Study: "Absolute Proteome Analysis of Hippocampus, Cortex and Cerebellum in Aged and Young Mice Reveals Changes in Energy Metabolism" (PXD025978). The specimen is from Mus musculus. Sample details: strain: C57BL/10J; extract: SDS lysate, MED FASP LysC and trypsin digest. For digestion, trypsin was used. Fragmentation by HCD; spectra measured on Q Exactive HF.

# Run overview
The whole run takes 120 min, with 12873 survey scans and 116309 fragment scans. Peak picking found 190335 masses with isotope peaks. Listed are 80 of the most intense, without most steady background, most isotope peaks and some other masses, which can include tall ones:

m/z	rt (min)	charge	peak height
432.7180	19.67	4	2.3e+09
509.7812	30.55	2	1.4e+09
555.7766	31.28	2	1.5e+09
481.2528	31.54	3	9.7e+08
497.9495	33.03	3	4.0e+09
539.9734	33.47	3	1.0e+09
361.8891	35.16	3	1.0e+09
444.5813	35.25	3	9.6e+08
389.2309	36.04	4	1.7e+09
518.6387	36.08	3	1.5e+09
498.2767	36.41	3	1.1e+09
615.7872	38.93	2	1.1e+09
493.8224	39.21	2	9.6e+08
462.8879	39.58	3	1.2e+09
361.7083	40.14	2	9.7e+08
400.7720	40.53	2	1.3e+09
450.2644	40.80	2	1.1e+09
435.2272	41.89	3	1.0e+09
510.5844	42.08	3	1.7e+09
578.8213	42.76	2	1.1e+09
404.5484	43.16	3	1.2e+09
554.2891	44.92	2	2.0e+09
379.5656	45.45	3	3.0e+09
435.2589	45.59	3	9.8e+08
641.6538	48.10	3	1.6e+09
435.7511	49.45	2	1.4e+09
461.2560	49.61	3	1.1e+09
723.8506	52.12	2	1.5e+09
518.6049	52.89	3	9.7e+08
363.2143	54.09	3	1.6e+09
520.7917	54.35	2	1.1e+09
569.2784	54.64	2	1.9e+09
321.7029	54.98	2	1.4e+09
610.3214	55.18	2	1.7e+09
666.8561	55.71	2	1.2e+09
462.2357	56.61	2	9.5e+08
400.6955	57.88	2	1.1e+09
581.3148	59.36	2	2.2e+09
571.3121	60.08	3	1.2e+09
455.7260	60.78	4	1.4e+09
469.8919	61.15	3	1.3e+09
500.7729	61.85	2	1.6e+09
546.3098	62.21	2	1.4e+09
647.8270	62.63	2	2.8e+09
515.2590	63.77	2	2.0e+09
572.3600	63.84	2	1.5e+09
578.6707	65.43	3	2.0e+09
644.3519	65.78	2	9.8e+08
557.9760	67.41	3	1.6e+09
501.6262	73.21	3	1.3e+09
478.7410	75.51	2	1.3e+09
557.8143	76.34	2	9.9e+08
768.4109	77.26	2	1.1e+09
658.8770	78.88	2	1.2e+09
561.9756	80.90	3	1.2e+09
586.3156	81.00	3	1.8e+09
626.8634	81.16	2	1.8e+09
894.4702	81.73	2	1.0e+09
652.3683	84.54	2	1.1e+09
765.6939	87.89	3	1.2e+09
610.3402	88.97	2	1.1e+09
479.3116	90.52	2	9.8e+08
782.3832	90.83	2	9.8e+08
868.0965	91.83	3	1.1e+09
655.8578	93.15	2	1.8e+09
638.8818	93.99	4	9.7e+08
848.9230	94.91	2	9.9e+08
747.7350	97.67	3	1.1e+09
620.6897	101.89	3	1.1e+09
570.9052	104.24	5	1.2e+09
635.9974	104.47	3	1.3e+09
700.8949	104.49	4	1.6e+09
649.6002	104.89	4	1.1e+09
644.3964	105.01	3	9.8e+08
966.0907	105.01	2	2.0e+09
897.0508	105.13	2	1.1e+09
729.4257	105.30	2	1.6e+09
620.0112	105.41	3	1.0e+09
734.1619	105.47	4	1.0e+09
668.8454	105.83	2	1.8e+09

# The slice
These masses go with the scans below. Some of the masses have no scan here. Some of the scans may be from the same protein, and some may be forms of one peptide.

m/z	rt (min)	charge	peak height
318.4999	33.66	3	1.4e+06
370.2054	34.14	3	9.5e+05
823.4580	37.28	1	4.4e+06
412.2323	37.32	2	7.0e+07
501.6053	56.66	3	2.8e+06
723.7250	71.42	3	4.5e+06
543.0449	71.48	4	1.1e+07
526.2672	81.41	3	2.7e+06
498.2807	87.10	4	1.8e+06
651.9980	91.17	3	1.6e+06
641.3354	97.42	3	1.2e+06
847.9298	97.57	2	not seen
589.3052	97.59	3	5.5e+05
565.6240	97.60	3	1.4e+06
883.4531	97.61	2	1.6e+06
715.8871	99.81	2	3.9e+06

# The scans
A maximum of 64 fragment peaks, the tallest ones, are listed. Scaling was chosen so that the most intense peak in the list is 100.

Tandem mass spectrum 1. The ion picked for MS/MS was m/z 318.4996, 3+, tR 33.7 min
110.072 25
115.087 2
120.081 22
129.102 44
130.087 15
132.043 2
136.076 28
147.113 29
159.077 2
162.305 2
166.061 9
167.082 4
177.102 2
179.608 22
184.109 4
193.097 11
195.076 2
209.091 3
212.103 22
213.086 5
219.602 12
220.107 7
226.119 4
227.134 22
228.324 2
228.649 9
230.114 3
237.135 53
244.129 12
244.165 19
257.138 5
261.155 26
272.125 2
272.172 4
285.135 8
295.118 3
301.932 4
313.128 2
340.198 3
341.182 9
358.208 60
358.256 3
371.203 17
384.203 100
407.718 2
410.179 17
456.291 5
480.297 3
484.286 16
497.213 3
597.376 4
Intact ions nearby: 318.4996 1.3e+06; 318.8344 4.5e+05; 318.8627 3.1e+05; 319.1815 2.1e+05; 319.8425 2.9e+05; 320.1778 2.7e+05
Fragment ions:
110.072 H immonium
120.081 F immonium
129.102 y1-H2O
130.087 y1-NH3
147.113 y1
179.608 y3++
184.109 int. PN-CO
212.103 int. PN
213.086 int. PD
237.135 b2
244.129 y2-NH3
257.138 int. HF-CO
261.155 y2
285.135 int. HF
340.198 y3-H2O
341.182 y3-NH3
358.208 y3
384.203 b3
497.213 int. HFPD
Call: VHFPDPNK [good]
Protein: NEDD8-conjugating enzyme UBE2F (Ube2f, Q9CY34) (or a close relative)

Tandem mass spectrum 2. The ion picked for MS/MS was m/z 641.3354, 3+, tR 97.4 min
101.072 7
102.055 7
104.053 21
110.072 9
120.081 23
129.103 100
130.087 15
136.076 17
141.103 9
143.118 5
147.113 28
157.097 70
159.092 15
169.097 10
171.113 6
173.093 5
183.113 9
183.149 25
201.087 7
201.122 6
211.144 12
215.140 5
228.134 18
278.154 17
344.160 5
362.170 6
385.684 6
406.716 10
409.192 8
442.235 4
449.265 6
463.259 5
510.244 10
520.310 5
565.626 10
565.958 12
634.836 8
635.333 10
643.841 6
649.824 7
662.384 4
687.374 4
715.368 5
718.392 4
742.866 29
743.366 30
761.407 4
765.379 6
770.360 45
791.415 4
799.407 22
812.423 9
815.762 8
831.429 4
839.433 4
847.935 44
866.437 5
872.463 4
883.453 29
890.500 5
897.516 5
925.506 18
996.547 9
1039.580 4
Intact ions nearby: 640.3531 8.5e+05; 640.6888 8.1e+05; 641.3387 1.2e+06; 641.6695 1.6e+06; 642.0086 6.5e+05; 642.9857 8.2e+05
Fragment ions:
101.072 Q immonium
104.053 M immonium
129.103 a2
130.087 y1-NH3
136.076 Y immonium
141.103 int. AP-CO
143.118 int. VA-CO
147.113 y1
157.097 b2
159.092 W immonium
169.097 int. AP
171.113 int. VA
183.149 int. PL-CO
211.144 int. PL
228.134 b3
278.154 y2
344.160 int. PYT-H2O
362.170 int. PYT
385.684 y6++
409.192 y3
510.244 y4
565.626 y13+++
565.958 y13+++ M+1
635.333 parent-H2O+++
649.824 y10++
742.866 y11++
743.366 y11++ M+1
770.360 y6
799.407 y12++
812.423 int. PLWMRQ
847.935 y13++
Call: GVAPLWMRQIPYTMMK [firm]
Protein: Solute carrier family 25 member 3 (Slc25a3, Q8VEM8)

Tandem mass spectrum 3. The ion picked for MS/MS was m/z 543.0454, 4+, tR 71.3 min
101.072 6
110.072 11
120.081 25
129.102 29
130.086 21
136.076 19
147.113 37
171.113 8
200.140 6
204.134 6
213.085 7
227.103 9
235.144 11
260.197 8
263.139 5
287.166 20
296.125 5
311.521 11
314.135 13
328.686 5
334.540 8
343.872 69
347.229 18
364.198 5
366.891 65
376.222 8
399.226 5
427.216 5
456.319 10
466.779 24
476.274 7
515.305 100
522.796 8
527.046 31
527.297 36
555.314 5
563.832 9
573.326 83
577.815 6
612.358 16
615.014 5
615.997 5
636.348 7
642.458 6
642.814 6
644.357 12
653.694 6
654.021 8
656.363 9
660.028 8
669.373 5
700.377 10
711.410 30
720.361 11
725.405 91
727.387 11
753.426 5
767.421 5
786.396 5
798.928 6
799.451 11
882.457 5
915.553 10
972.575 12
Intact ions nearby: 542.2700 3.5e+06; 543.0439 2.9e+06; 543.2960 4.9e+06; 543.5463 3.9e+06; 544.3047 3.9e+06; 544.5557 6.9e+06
Fragment ions:
120.081 F immonium
129.102 y1-H2O
130.086 y1-NH3
136.076 Y immonium
147.113 y1
227.103 int. PE
235.144 a2
260.197 y2
263.139 b2
287.166 y5++
296.125 int. PES-H2O
311.521 b7+++
314.135 int. PES
343.872 b8+++
347.229 y3
376.222 b9+++
466.779 b7++
476.274 y4
515.305 b8++
527.046 parent-CH4SO++++
527.297 parent-CH4SO++++ M+1
555.314 y5-H2O
563.832 b9++
573.326 y5
612.358 b10++
636.348 y16+++
656.363 y6-CH4SO
720.361 y6
725.405 b12++
798.928 b13++
882.457 y8-CH4SO
Call: VYFRLPRPPPPEM[Oxidation]PESLK [firm]
Protein: Solute carrier family 25 member 3 (Slc25a3, Q8VEM8)

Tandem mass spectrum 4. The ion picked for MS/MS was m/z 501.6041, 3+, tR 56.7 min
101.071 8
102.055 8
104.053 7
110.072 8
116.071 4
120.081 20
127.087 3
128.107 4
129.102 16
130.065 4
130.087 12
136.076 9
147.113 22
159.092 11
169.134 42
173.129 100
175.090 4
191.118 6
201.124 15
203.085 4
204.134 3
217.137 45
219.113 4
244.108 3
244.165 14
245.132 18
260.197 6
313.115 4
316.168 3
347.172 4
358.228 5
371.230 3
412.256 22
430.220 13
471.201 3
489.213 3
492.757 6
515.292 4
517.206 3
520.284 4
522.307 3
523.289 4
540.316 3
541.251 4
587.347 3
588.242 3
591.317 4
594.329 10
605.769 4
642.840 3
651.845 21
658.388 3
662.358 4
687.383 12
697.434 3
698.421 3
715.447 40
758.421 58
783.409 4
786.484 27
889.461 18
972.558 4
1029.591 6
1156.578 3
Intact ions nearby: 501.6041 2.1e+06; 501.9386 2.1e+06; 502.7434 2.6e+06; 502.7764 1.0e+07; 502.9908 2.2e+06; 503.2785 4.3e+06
Fragment ions:
129.102 y1-H2O
130.087 y1-NH3
147.113 y1
159.092 W immonium
173.129 a2
201.124 b2
244.108 int. GW
260.197 y2
358.228 y6++
515.292 y9++
594.329 y11++
642.840 y12-H2O++
651.845 y12++
697.434 y6-H2O
698.421 y6-NH3
715.447 y6
786.484 y7
972.558 y8
1029.591 y9
Call: SIDGTGWAPTRTLK [firm]
Protein: NEDD8-conjugating enzyme UBE2F (Ube2f, Q9CY34)

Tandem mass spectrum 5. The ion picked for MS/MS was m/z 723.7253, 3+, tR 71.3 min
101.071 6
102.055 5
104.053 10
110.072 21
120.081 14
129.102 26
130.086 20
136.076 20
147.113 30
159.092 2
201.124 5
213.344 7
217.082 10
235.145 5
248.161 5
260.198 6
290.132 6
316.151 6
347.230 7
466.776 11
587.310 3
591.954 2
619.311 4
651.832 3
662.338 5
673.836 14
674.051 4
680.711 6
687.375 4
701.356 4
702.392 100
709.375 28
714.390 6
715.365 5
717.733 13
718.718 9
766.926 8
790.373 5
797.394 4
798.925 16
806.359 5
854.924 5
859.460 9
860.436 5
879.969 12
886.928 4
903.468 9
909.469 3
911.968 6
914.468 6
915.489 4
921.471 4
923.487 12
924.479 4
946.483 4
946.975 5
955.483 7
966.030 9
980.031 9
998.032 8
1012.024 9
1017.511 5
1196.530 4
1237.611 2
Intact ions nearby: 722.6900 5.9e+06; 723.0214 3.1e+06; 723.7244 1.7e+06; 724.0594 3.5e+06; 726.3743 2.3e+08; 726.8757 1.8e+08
The same neutral mass as scan 3, at another charge and at about the same time. Shared peaks include that scan's b7++, b13++, y1, y2 and y3.
Fragment ions:
102.055 E immonium
104.053 M immonium
120.081 F immonium
129.102 y1-H2O
130.086 y1-NH3
136.076 Y immonium
147.113 y1
235.145 a2
260.198 y2
347.230 y3
466.776 b7++
587.310 y11-CH4SO++
619.311 y11++
702.392 parent-CH4SO+++
798.925 b13++
903.468 b15-NH3++
911.968 b15++
946.483 b16-H2O++
946.975 b16-NH3++
955.483 b16++
1012.024 b17++
1237.611 y11
Call: VYFRLPRPPPPEM[Oxidation]PESLK [good]
Protein: Solute carrier family 25 member 3 (Slc25a3, Q8VEM8)

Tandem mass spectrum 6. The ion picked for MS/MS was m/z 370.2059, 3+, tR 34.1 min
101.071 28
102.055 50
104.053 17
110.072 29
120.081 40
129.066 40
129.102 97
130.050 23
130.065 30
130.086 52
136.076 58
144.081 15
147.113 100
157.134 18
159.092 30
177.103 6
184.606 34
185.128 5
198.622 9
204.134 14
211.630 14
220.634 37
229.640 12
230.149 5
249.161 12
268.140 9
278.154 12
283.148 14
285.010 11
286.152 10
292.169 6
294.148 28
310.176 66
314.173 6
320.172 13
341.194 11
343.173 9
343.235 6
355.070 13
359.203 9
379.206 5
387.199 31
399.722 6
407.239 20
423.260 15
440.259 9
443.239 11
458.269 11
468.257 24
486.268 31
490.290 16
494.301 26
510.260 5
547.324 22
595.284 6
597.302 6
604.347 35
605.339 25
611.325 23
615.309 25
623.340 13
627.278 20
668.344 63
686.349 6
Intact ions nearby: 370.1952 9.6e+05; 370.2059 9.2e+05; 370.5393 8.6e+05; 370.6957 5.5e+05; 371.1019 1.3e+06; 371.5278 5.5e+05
Fragment ions:
102.055 a1
129.102 y1-H2O
130.086 y1-NH3
136.076 Y immonium
147.113 y1
157.134 int. AL-CO
185.128 int. AL
268.140 b2-H2O
286.152 b2
310.176 y2
314.173 int. EAL
359.203 a3
387.199 b3
423.260 y3
458.269 a4
468.257 b4-H2O
486.268 b4
494.301 y4
597.302 b5-H2O
615.309 b5
623.340 y5
686.349 b6
Call: ERTVEALYK [firm]
Protein: Solute carrier family 25 member 3 (Slc25a3, Q8VEM8)

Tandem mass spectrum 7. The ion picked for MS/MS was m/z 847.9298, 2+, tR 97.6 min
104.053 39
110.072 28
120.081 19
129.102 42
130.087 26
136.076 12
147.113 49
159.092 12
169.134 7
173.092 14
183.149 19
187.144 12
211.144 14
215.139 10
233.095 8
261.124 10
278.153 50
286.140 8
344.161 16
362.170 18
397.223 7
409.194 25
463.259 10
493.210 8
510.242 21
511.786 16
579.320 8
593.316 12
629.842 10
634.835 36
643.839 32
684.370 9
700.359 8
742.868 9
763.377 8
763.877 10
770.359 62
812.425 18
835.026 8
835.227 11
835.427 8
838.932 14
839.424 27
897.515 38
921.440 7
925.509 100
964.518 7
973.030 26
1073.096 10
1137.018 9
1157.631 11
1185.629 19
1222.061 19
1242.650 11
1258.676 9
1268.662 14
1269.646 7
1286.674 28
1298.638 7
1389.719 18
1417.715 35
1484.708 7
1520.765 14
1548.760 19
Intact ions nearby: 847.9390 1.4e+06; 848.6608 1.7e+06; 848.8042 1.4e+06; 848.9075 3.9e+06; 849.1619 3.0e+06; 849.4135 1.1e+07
Relative to scan 2, this peptide measures about 227.14 Da lighter. The peaks in common include that scan's y1, y2, y3, y4, y6 and y11++.
Fragment ions:
104.053 M immonium
129.102 y1-H2O
130.087 y1-NH3
136.076 Y immonium
147.113 y1
159.092 W immonium
183.149 a2
211.144 b2
233.095 int. TM
261.124 y2-NH3
278.153 y2
344.161 int. PYT-H2O
362.170 int. PYT
397.223 b3
409.194 y3
463.259 b7++
493.210 int. PYTM
510.242 y4
511.786 b8++
593.316 b9++
634.835 b10-H2O++
643.839 b10++
684.370 b5
700.359 b11-H2O++
742.868 y11++
770.359 y6
812.425 b6
838.932 parent-H2O++
839.424 parent-NH3++
897.515 a7
925.509 b7
1157.631 a9
1185.629 b9
1258.676 a10
1268.662 b10-H2O
1269.646 b10-NH3
1286.674 b10
1298.638 y10
1389.719 a11
1417.715 b11
1520.765 a12
1548.760 b12
Call: PLWMRQIPYTMMK [firm]
Protein: Solute carrier family 25 member 3 (Slc25a3, Q8VEM8)

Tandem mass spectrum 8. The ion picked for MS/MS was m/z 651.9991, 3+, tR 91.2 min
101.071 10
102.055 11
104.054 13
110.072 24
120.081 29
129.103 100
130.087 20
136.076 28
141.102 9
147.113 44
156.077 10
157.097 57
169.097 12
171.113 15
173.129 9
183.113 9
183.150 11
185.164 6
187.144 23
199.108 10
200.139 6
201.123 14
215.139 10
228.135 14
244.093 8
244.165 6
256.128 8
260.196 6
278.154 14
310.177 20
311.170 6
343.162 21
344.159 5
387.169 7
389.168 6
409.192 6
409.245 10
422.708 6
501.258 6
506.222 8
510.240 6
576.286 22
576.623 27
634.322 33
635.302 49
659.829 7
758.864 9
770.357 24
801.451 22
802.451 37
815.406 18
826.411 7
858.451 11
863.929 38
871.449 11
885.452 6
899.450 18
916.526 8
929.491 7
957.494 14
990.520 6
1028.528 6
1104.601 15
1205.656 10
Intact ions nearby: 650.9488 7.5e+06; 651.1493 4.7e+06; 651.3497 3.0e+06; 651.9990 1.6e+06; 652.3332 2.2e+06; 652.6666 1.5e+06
Compared with scan 2, this peptide measures about 31.99 Da heavier. Recurring here: scan 2's b2, b3, y1, y2, y3, y4 and y6. Shifted by that mass, divided by the ion's charge: that scan's y11++ to 758.864, y12++ to 815.406, y13++ to 863.929, y13+++ to 576.286.
Fragment ions:
101.071 Q immonium
104.054 M immonium
129.103 a2
130.087 y1-NH3
136.076 Y immonium
147.113 y1
157.097 b2
200.139 a3
228.135 b3
278.154 y2
409.192 y3
506.222 int. W[Oxidation]M[Oxidation]R
510.240 y4
576.286 y13+++
576.623 y13+++ M+1
758.864 y11++
770.357 y6
815.406 y12++
863.929 y13++
899.450 y14++
Call: GVAPLW[Oxidation]M[Oxidation]RQIPYTMMK [firm]
Protein: Solute carrier family 25 member 3 (Slc25a3, Q8VEM8)

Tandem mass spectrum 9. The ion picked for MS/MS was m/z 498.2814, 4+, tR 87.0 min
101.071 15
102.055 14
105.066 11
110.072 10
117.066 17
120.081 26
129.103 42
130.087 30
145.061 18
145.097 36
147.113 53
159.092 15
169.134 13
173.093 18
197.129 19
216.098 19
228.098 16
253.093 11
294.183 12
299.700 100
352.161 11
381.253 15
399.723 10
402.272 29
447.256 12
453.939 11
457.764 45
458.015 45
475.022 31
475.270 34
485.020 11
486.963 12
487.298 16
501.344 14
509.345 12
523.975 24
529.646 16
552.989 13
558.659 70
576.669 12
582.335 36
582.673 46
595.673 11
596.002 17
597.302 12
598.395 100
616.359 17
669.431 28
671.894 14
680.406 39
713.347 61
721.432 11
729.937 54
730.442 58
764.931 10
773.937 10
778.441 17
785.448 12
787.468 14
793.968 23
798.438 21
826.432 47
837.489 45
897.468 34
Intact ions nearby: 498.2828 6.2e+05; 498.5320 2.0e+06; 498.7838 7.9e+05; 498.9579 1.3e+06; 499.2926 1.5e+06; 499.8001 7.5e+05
Fragment ions:
101.071 Q immonium
117.066 a2
120.081 F immonium
129.103 y1-H2O
130.087 y1-NH3
145.061 b2
147.113 y1
159.092 W immonium
228.098 b3-H2O
453.939 y11+++
486.963 y12+++
487.298 y12+++ M+1
529.646 y13+++
558.659 y14+++
582.335 y15+++
582.673 y15+++ M+1
671.894 y11-NH3++
680.406 y11++
721.432 y12-NH3++
729.937 y12++
730.442 y12++ M+1
785.448 y13-NH3++
793.968 y13++
837.489 y14++
Call: GSTASQVLQRLGFRGVWK [good]
Protein: Solute carrier family 25 member 3 (Slc25a3, Q8VEM8)

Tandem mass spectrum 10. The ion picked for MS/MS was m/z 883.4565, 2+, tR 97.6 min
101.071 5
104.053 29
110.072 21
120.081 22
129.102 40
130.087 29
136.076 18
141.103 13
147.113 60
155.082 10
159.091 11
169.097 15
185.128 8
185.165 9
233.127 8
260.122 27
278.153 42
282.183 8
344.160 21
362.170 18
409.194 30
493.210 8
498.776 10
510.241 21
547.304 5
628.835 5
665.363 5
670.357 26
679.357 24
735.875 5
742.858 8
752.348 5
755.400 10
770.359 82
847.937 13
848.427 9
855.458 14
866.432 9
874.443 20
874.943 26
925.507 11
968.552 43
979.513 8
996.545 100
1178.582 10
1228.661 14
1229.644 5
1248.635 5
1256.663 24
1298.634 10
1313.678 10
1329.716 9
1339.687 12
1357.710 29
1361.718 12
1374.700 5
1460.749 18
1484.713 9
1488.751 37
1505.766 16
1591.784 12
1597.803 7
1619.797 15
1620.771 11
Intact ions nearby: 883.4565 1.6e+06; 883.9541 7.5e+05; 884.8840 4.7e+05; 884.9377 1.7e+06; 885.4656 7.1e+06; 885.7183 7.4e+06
Relative to scan 7, the neutral mass is about 71.05 Da heavier. Shared peaks include scan 7's y1, y2, y3, y4, y6, y10 and y11++. Moved by the same mass, divided by the ion's charge: that scan's b7 to 996.545 (b8 here), b7++ to 498.776 (b8++ here), b8++ to 547.304 (b9++ here), b9 to 1256.663 (b10 here), b9++ to 628.835 (b10++ here).
Fragment ions:
101.071 Q immonium
104.053 M immonium
129.102 y1-H2O
130.087 y1-NH3
136.076 Y immonium
141.103 a2
147.113 y1
159.091 W immonium
169.097 b2
278.153 y2
282.183 b3
344.160 int. PYT-H2O
362.170 int. PYT
409.194 y3
493.210 y4-NH3
498.776 b8++
510.241 y4
547.304 b9++
628.835 b10++
670.357 b11-H2O++
679.357 b11++
735.875 b12-H2O++
742.858 y11++
752.348 y6-H2O
755.400 b6
770.359 y6
847.937 y13++
866.432 b7-NH3
874.443 parent-H2O++
874.943 parent-NH3++
968.552 a8
979.513 b8-NH3
996.545 b8
1228.661 a10
1256.663 b10
1298.634 y10
1329.716 a11
1339.687 b11-H2O
1357.710 b11
1460.749 a12
1484.713 y11
1488.751 b12
1597.803 y12
1619.797 b13
Call: APLWMRQIPYTMMK [firm]
Protein: Solute carrier family 25 member 3 (Slc25a3, Q8VEM8)

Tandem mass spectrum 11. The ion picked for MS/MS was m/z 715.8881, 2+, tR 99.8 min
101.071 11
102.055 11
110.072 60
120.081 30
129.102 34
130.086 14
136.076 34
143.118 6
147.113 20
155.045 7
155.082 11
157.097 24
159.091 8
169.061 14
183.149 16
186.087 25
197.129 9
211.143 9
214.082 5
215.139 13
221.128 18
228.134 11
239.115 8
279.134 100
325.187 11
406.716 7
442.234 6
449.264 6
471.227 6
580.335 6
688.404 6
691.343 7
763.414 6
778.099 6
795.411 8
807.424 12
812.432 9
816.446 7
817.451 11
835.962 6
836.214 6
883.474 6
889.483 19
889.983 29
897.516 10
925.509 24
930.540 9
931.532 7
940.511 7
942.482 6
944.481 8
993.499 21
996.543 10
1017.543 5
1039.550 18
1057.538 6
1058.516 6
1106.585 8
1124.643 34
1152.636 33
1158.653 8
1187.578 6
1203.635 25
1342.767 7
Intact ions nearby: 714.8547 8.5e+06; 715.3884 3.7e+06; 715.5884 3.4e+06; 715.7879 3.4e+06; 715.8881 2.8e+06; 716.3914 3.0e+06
Relative to scan 2, the neutral mass is about 491.22 Da lighter. The peaks in common include that scan's b2 and b3. Moved by the same mass: scan 2's y6 to 279.134 (y2 here).
Fragment ions:
101.071 Q immonium
129.102 a2
136.076 Y immonium
157.097 b2
159.091 W immonium
228.134 b3
279.134 y2
325.187 b4
807.424 y6
993.499 y7
1039.550 b9
1106.585 y8
1124.643 a10
1152.636 b10
1203.635 y9
Call: GVAPLWMRQIPY [firm]
Protein: Solute carrier family 25 member 3 (Slc25a3, Q8VEM8)

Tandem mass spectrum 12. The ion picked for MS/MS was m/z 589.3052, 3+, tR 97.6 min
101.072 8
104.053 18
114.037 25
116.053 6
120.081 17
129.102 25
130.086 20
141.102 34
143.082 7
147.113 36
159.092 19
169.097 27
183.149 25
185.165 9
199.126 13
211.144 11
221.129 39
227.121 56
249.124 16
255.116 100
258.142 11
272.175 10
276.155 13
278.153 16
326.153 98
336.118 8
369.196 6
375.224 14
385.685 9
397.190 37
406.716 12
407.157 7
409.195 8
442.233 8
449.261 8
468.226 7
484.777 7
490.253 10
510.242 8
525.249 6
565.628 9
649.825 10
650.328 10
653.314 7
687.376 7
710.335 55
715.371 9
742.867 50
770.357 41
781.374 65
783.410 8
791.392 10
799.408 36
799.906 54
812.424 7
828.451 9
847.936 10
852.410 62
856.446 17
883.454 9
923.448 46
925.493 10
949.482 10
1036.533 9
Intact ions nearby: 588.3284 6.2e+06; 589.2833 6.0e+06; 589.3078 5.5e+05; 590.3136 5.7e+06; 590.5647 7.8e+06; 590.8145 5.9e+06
The same neutral mass as scan 10, in a different charge state and at about the same time. The peaks in common include that scan's b2, y1, y2, y3, y4, y6, y11++ and y13++.
Fragment ions:
101.072 Q immonium
104.053 M immonium
129.102 y1-H2O
130.086 y1-NH3
141.102 a2
147.113 y1
159.092 W immonium
169.097 b2
278.153 y2
369.196 b6-H2O++
385.685 y6++
409.195 y3
442.233 b7++
510.242 y4
565.628 y13+++
649.825 y10++
650.328 y10++ M+1
742.867 y11++
770.357 y6
799.408 y12++
799.906 y12++ M+1
812.424 int. PLWMRQ
847.936 y13++
883.454 b7
Call: APLWMRQIPYTMMK [firm]
Protein: Solute carrier family 25 member 3 (Slc25a3, Q8VEM8)

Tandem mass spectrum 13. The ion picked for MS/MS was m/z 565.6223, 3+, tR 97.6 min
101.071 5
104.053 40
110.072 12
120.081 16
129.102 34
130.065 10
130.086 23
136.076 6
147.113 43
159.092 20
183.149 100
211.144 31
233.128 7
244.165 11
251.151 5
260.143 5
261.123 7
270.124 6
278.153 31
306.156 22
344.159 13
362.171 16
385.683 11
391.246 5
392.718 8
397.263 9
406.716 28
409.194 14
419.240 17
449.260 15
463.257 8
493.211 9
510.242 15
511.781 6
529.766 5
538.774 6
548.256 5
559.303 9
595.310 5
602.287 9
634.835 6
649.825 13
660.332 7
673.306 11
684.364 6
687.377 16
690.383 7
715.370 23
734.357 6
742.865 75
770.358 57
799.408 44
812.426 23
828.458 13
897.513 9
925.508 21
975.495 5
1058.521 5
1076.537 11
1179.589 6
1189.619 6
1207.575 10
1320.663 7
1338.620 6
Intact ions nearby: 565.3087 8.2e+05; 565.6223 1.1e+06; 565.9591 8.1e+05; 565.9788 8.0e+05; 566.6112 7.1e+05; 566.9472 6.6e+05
The same neutral mass as scan 7, at another charge and at about the same time. Recurring here: that scan's b7++, b8++, y1, y2, y3, y4, y6 and y11++.
Fragment ions:
101.071 Q immonium
104.053 M immonium
129.102 y1-H2O
130.086 y1-NH3
136.076 Y immonium
147.113 y1
159.092 W immonium
183.149 a2
211.144 b2
260.143 y2-H2O
261.123 y2-NH3
278.153 y2
344.159 int. PYT-H2O
362.171 int. PYT
385.683 y6++
406.716 b6++
409.194 y3
463.257 b7++
493.211 y4-NH3
510.242 y4
511.781 b8++
602.287 int. WMRQ
634.835 b10-H2O++
649.825 y10++
673.306 y5
684.364 b5
734.357 y11-NH3++
742.865 y11++
770.358 y6
799.408 y12++
812.426 b6
897.513 a7
925.508 b7
Call: PLWMRQIPYTMMK [firm]
Protein: Solute carrier family 25 member 3 (Slc25a3, Q8VEM8)

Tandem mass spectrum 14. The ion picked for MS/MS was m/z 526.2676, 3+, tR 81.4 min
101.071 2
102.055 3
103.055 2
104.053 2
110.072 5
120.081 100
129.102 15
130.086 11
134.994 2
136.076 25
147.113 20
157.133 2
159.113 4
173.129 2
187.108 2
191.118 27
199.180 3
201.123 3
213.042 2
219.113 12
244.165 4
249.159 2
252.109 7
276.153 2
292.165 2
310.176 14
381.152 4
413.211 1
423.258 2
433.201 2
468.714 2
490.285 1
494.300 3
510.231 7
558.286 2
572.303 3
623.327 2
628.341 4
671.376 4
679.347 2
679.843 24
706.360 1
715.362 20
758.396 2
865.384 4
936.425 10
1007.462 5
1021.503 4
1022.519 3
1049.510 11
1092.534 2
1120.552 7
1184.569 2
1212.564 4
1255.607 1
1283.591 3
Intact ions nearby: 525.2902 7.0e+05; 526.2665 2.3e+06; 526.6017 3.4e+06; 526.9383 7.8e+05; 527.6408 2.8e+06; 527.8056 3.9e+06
Against scan 6, this peptide measures about 468.19 Da heavier. Recurring here: that scan's y1, y2, y3 and y4.
Fragment ions:
102.055 E immonium
120.081 F immonium
129.102 y1-H2O
130.086 y1-NH3
136.076 Y immonium
147.113 y1
173.129 int. TV-CO
191.118 a2
201.123 int. TV
219.113 b2
292.165 y2-H2O
310.176 y2
423.258 y3
490.285 y8++
494.300 y4
628.341 y10++
679.843 y11++
706.360 y12-H2O++
715.362 y12++
Call: FACFERTVEALYK [firm]
Protein: Solute carrier family 25 member 3 (Slc25a3, Q8VEM8)

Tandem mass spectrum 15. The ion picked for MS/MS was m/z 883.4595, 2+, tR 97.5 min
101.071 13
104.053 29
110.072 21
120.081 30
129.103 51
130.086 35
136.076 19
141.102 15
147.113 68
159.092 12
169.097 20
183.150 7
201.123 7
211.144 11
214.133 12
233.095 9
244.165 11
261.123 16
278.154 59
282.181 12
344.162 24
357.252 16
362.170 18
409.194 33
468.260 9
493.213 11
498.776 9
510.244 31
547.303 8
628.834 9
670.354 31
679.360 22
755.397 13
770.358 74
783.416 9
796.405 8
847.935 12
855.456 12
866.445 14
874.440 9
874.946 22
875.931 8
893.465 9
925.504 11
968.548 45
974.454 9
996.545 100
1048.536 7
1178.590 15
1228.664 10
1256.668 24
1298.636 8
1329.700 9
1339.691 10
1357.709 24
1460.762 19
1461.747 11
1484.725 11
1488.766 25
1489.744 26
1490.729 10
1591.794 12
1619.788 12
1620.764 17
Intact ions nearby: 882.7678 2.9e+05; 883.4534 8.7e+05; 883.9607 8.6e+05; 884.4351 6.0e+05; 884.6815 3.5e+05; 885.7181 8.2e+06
Same precursor as scan 10 and at about the same time. The peaks in common include scan 10's y1, y2, y3, y4, y6, y10, y11 and y13++.
Fragment ions:
101.071 Q immonium
104.053 M immonium
129.103 y1-H2O
130.086 y1-NH3
136.076 Y immonium
141.102 a2
147.113 y1
159.092 W immonium
169.097 b2
183.150 int. PL-CO
211.144 int. PL
233.095 int. TM
261.123 y2-NH3
278.154 y2
282.181 b3
344.162 int. PYT-H2O
362.170 int. PYT
409.194 y3
468.260 b4
493.213 y4-NH3
498.776 b8++
510.244 y4
547.303 b9++
628.834 b10++
670.354 b11-H2O++
679.360 b11++
755.397 b6
770.358 y6
847.935 y13++
866.445 b7-NH3
874.440 parent-H2O++
874.946 parent-NH3++
968.548 a8
996.545 b8
1228.664 a10
1256.668 b10
1298.636 y10
1339.691 b11-H2O
1357.709 b11
1460.762 a12
1484.725 y11
1488.766 b12
1591.794 a13
1619.788 b13
Call: APLWMRQIPYTMMK [good]
Protein: Solute carrier family 25 member 3 (Slc25a3, Q8VEM8)

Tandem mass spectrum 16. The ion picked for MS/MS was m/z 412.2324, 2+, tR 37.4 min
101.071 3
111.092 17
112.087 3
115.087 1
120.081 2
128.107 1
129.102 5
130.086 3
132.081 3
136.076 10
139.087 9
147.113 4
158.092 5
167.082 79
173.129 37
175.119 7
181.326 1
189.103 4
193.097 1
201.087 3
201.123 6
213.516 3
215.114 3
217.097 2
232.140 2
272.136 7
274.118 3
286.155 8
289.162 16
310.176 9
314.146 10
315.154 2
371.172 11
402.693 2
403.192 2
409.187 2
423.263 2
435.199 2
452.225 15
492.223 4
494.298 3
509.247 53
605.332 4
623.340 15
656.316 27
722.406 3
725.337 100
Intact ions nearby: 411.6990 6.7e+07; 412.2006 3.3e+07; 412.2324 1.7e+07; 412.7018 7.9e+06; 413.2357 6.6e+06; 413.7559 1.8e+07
Compared with scan 6, the neutral mass is about 285.15 Da lighter. Recurring here: scan 6's y1, y2, y3, y4 and y5. Shifted by that mass: that scan's b4 to 201.123 (b2 here).
Fragment ions:
129.102 y1-H2O
130.086 y1-NH3
136.076 Y immonium
147.113 y1
173.129 a2
201.123 b2
310.176 y2
423.263 y3
494.298 y4
605.332 y5-H2O
623.340 y5
722.406 y6
Call: TVEALYK [firm]
Protein: Solute carrier family 25 member 3 (Slc25a3, Q8VEM8)

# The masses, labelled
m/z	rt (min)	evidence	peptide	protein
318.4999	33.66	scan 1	VHFPDPNK	Ube2f (or a close relative)
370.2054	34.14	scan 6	ERTVEALYK	Slc25a3
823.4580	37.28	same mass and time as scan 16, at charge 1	TVEALYK	Slc25a3
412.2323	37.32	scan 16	TVEALYK	Slc25a3
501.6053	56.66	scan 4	SIDGTGWAPTRTLK	Ube2f
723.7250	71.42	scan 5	VYFRLPRPPPPEM[Oxidation]PESLK	Slc25a3
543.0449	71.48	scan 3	VYFRLPRPPPPEM[Oxidation]PESLK	Slc25a3
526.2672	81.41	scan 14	FACFERTVEALYK	Slc25a3
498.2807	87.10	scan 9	GSTASQVLQRLGFRGVWK	Slc25a3
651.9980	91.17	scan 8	GVAPLW[Oxidation]M[Oxidation]RQIPYTMMK	Slc25a3
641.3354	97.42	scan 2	GVAPLWMRQIPYTMMK	Slc25a3
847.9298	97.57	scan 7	PLWMRQIPYTMMK	Slc25a3
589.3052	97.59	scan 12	APLWMRQIPYTMMK	Slc25a3
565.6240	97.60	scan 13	PLWMRQIPYTMMK	Slc25a3
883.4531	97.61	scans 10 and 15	APLWMRQIPYTMMK	Slc25a3
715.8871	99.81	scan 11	GVAPLWMRQIPY	Slc25a3

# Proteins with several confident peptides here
- Scans 1 and 4: 2 peptides of NEDD8-conjugating enzyme UBE2F (Ube2f, Q9CY34). These scans cover residues 54-61 and 124-137 of its 185 residues. 1 of the peptides could also come from a close relative.
- Scans 2, 3, 5, 6, 7, 8, 9, 10, 11, 12, 13, 14, 15 and 16: 9 peptides of Solute carrier family 25 member 3 (Slc25a3, Q8VEM8). These scans cover residues 214-242, 291-308 and 333-350 of its 357 residues.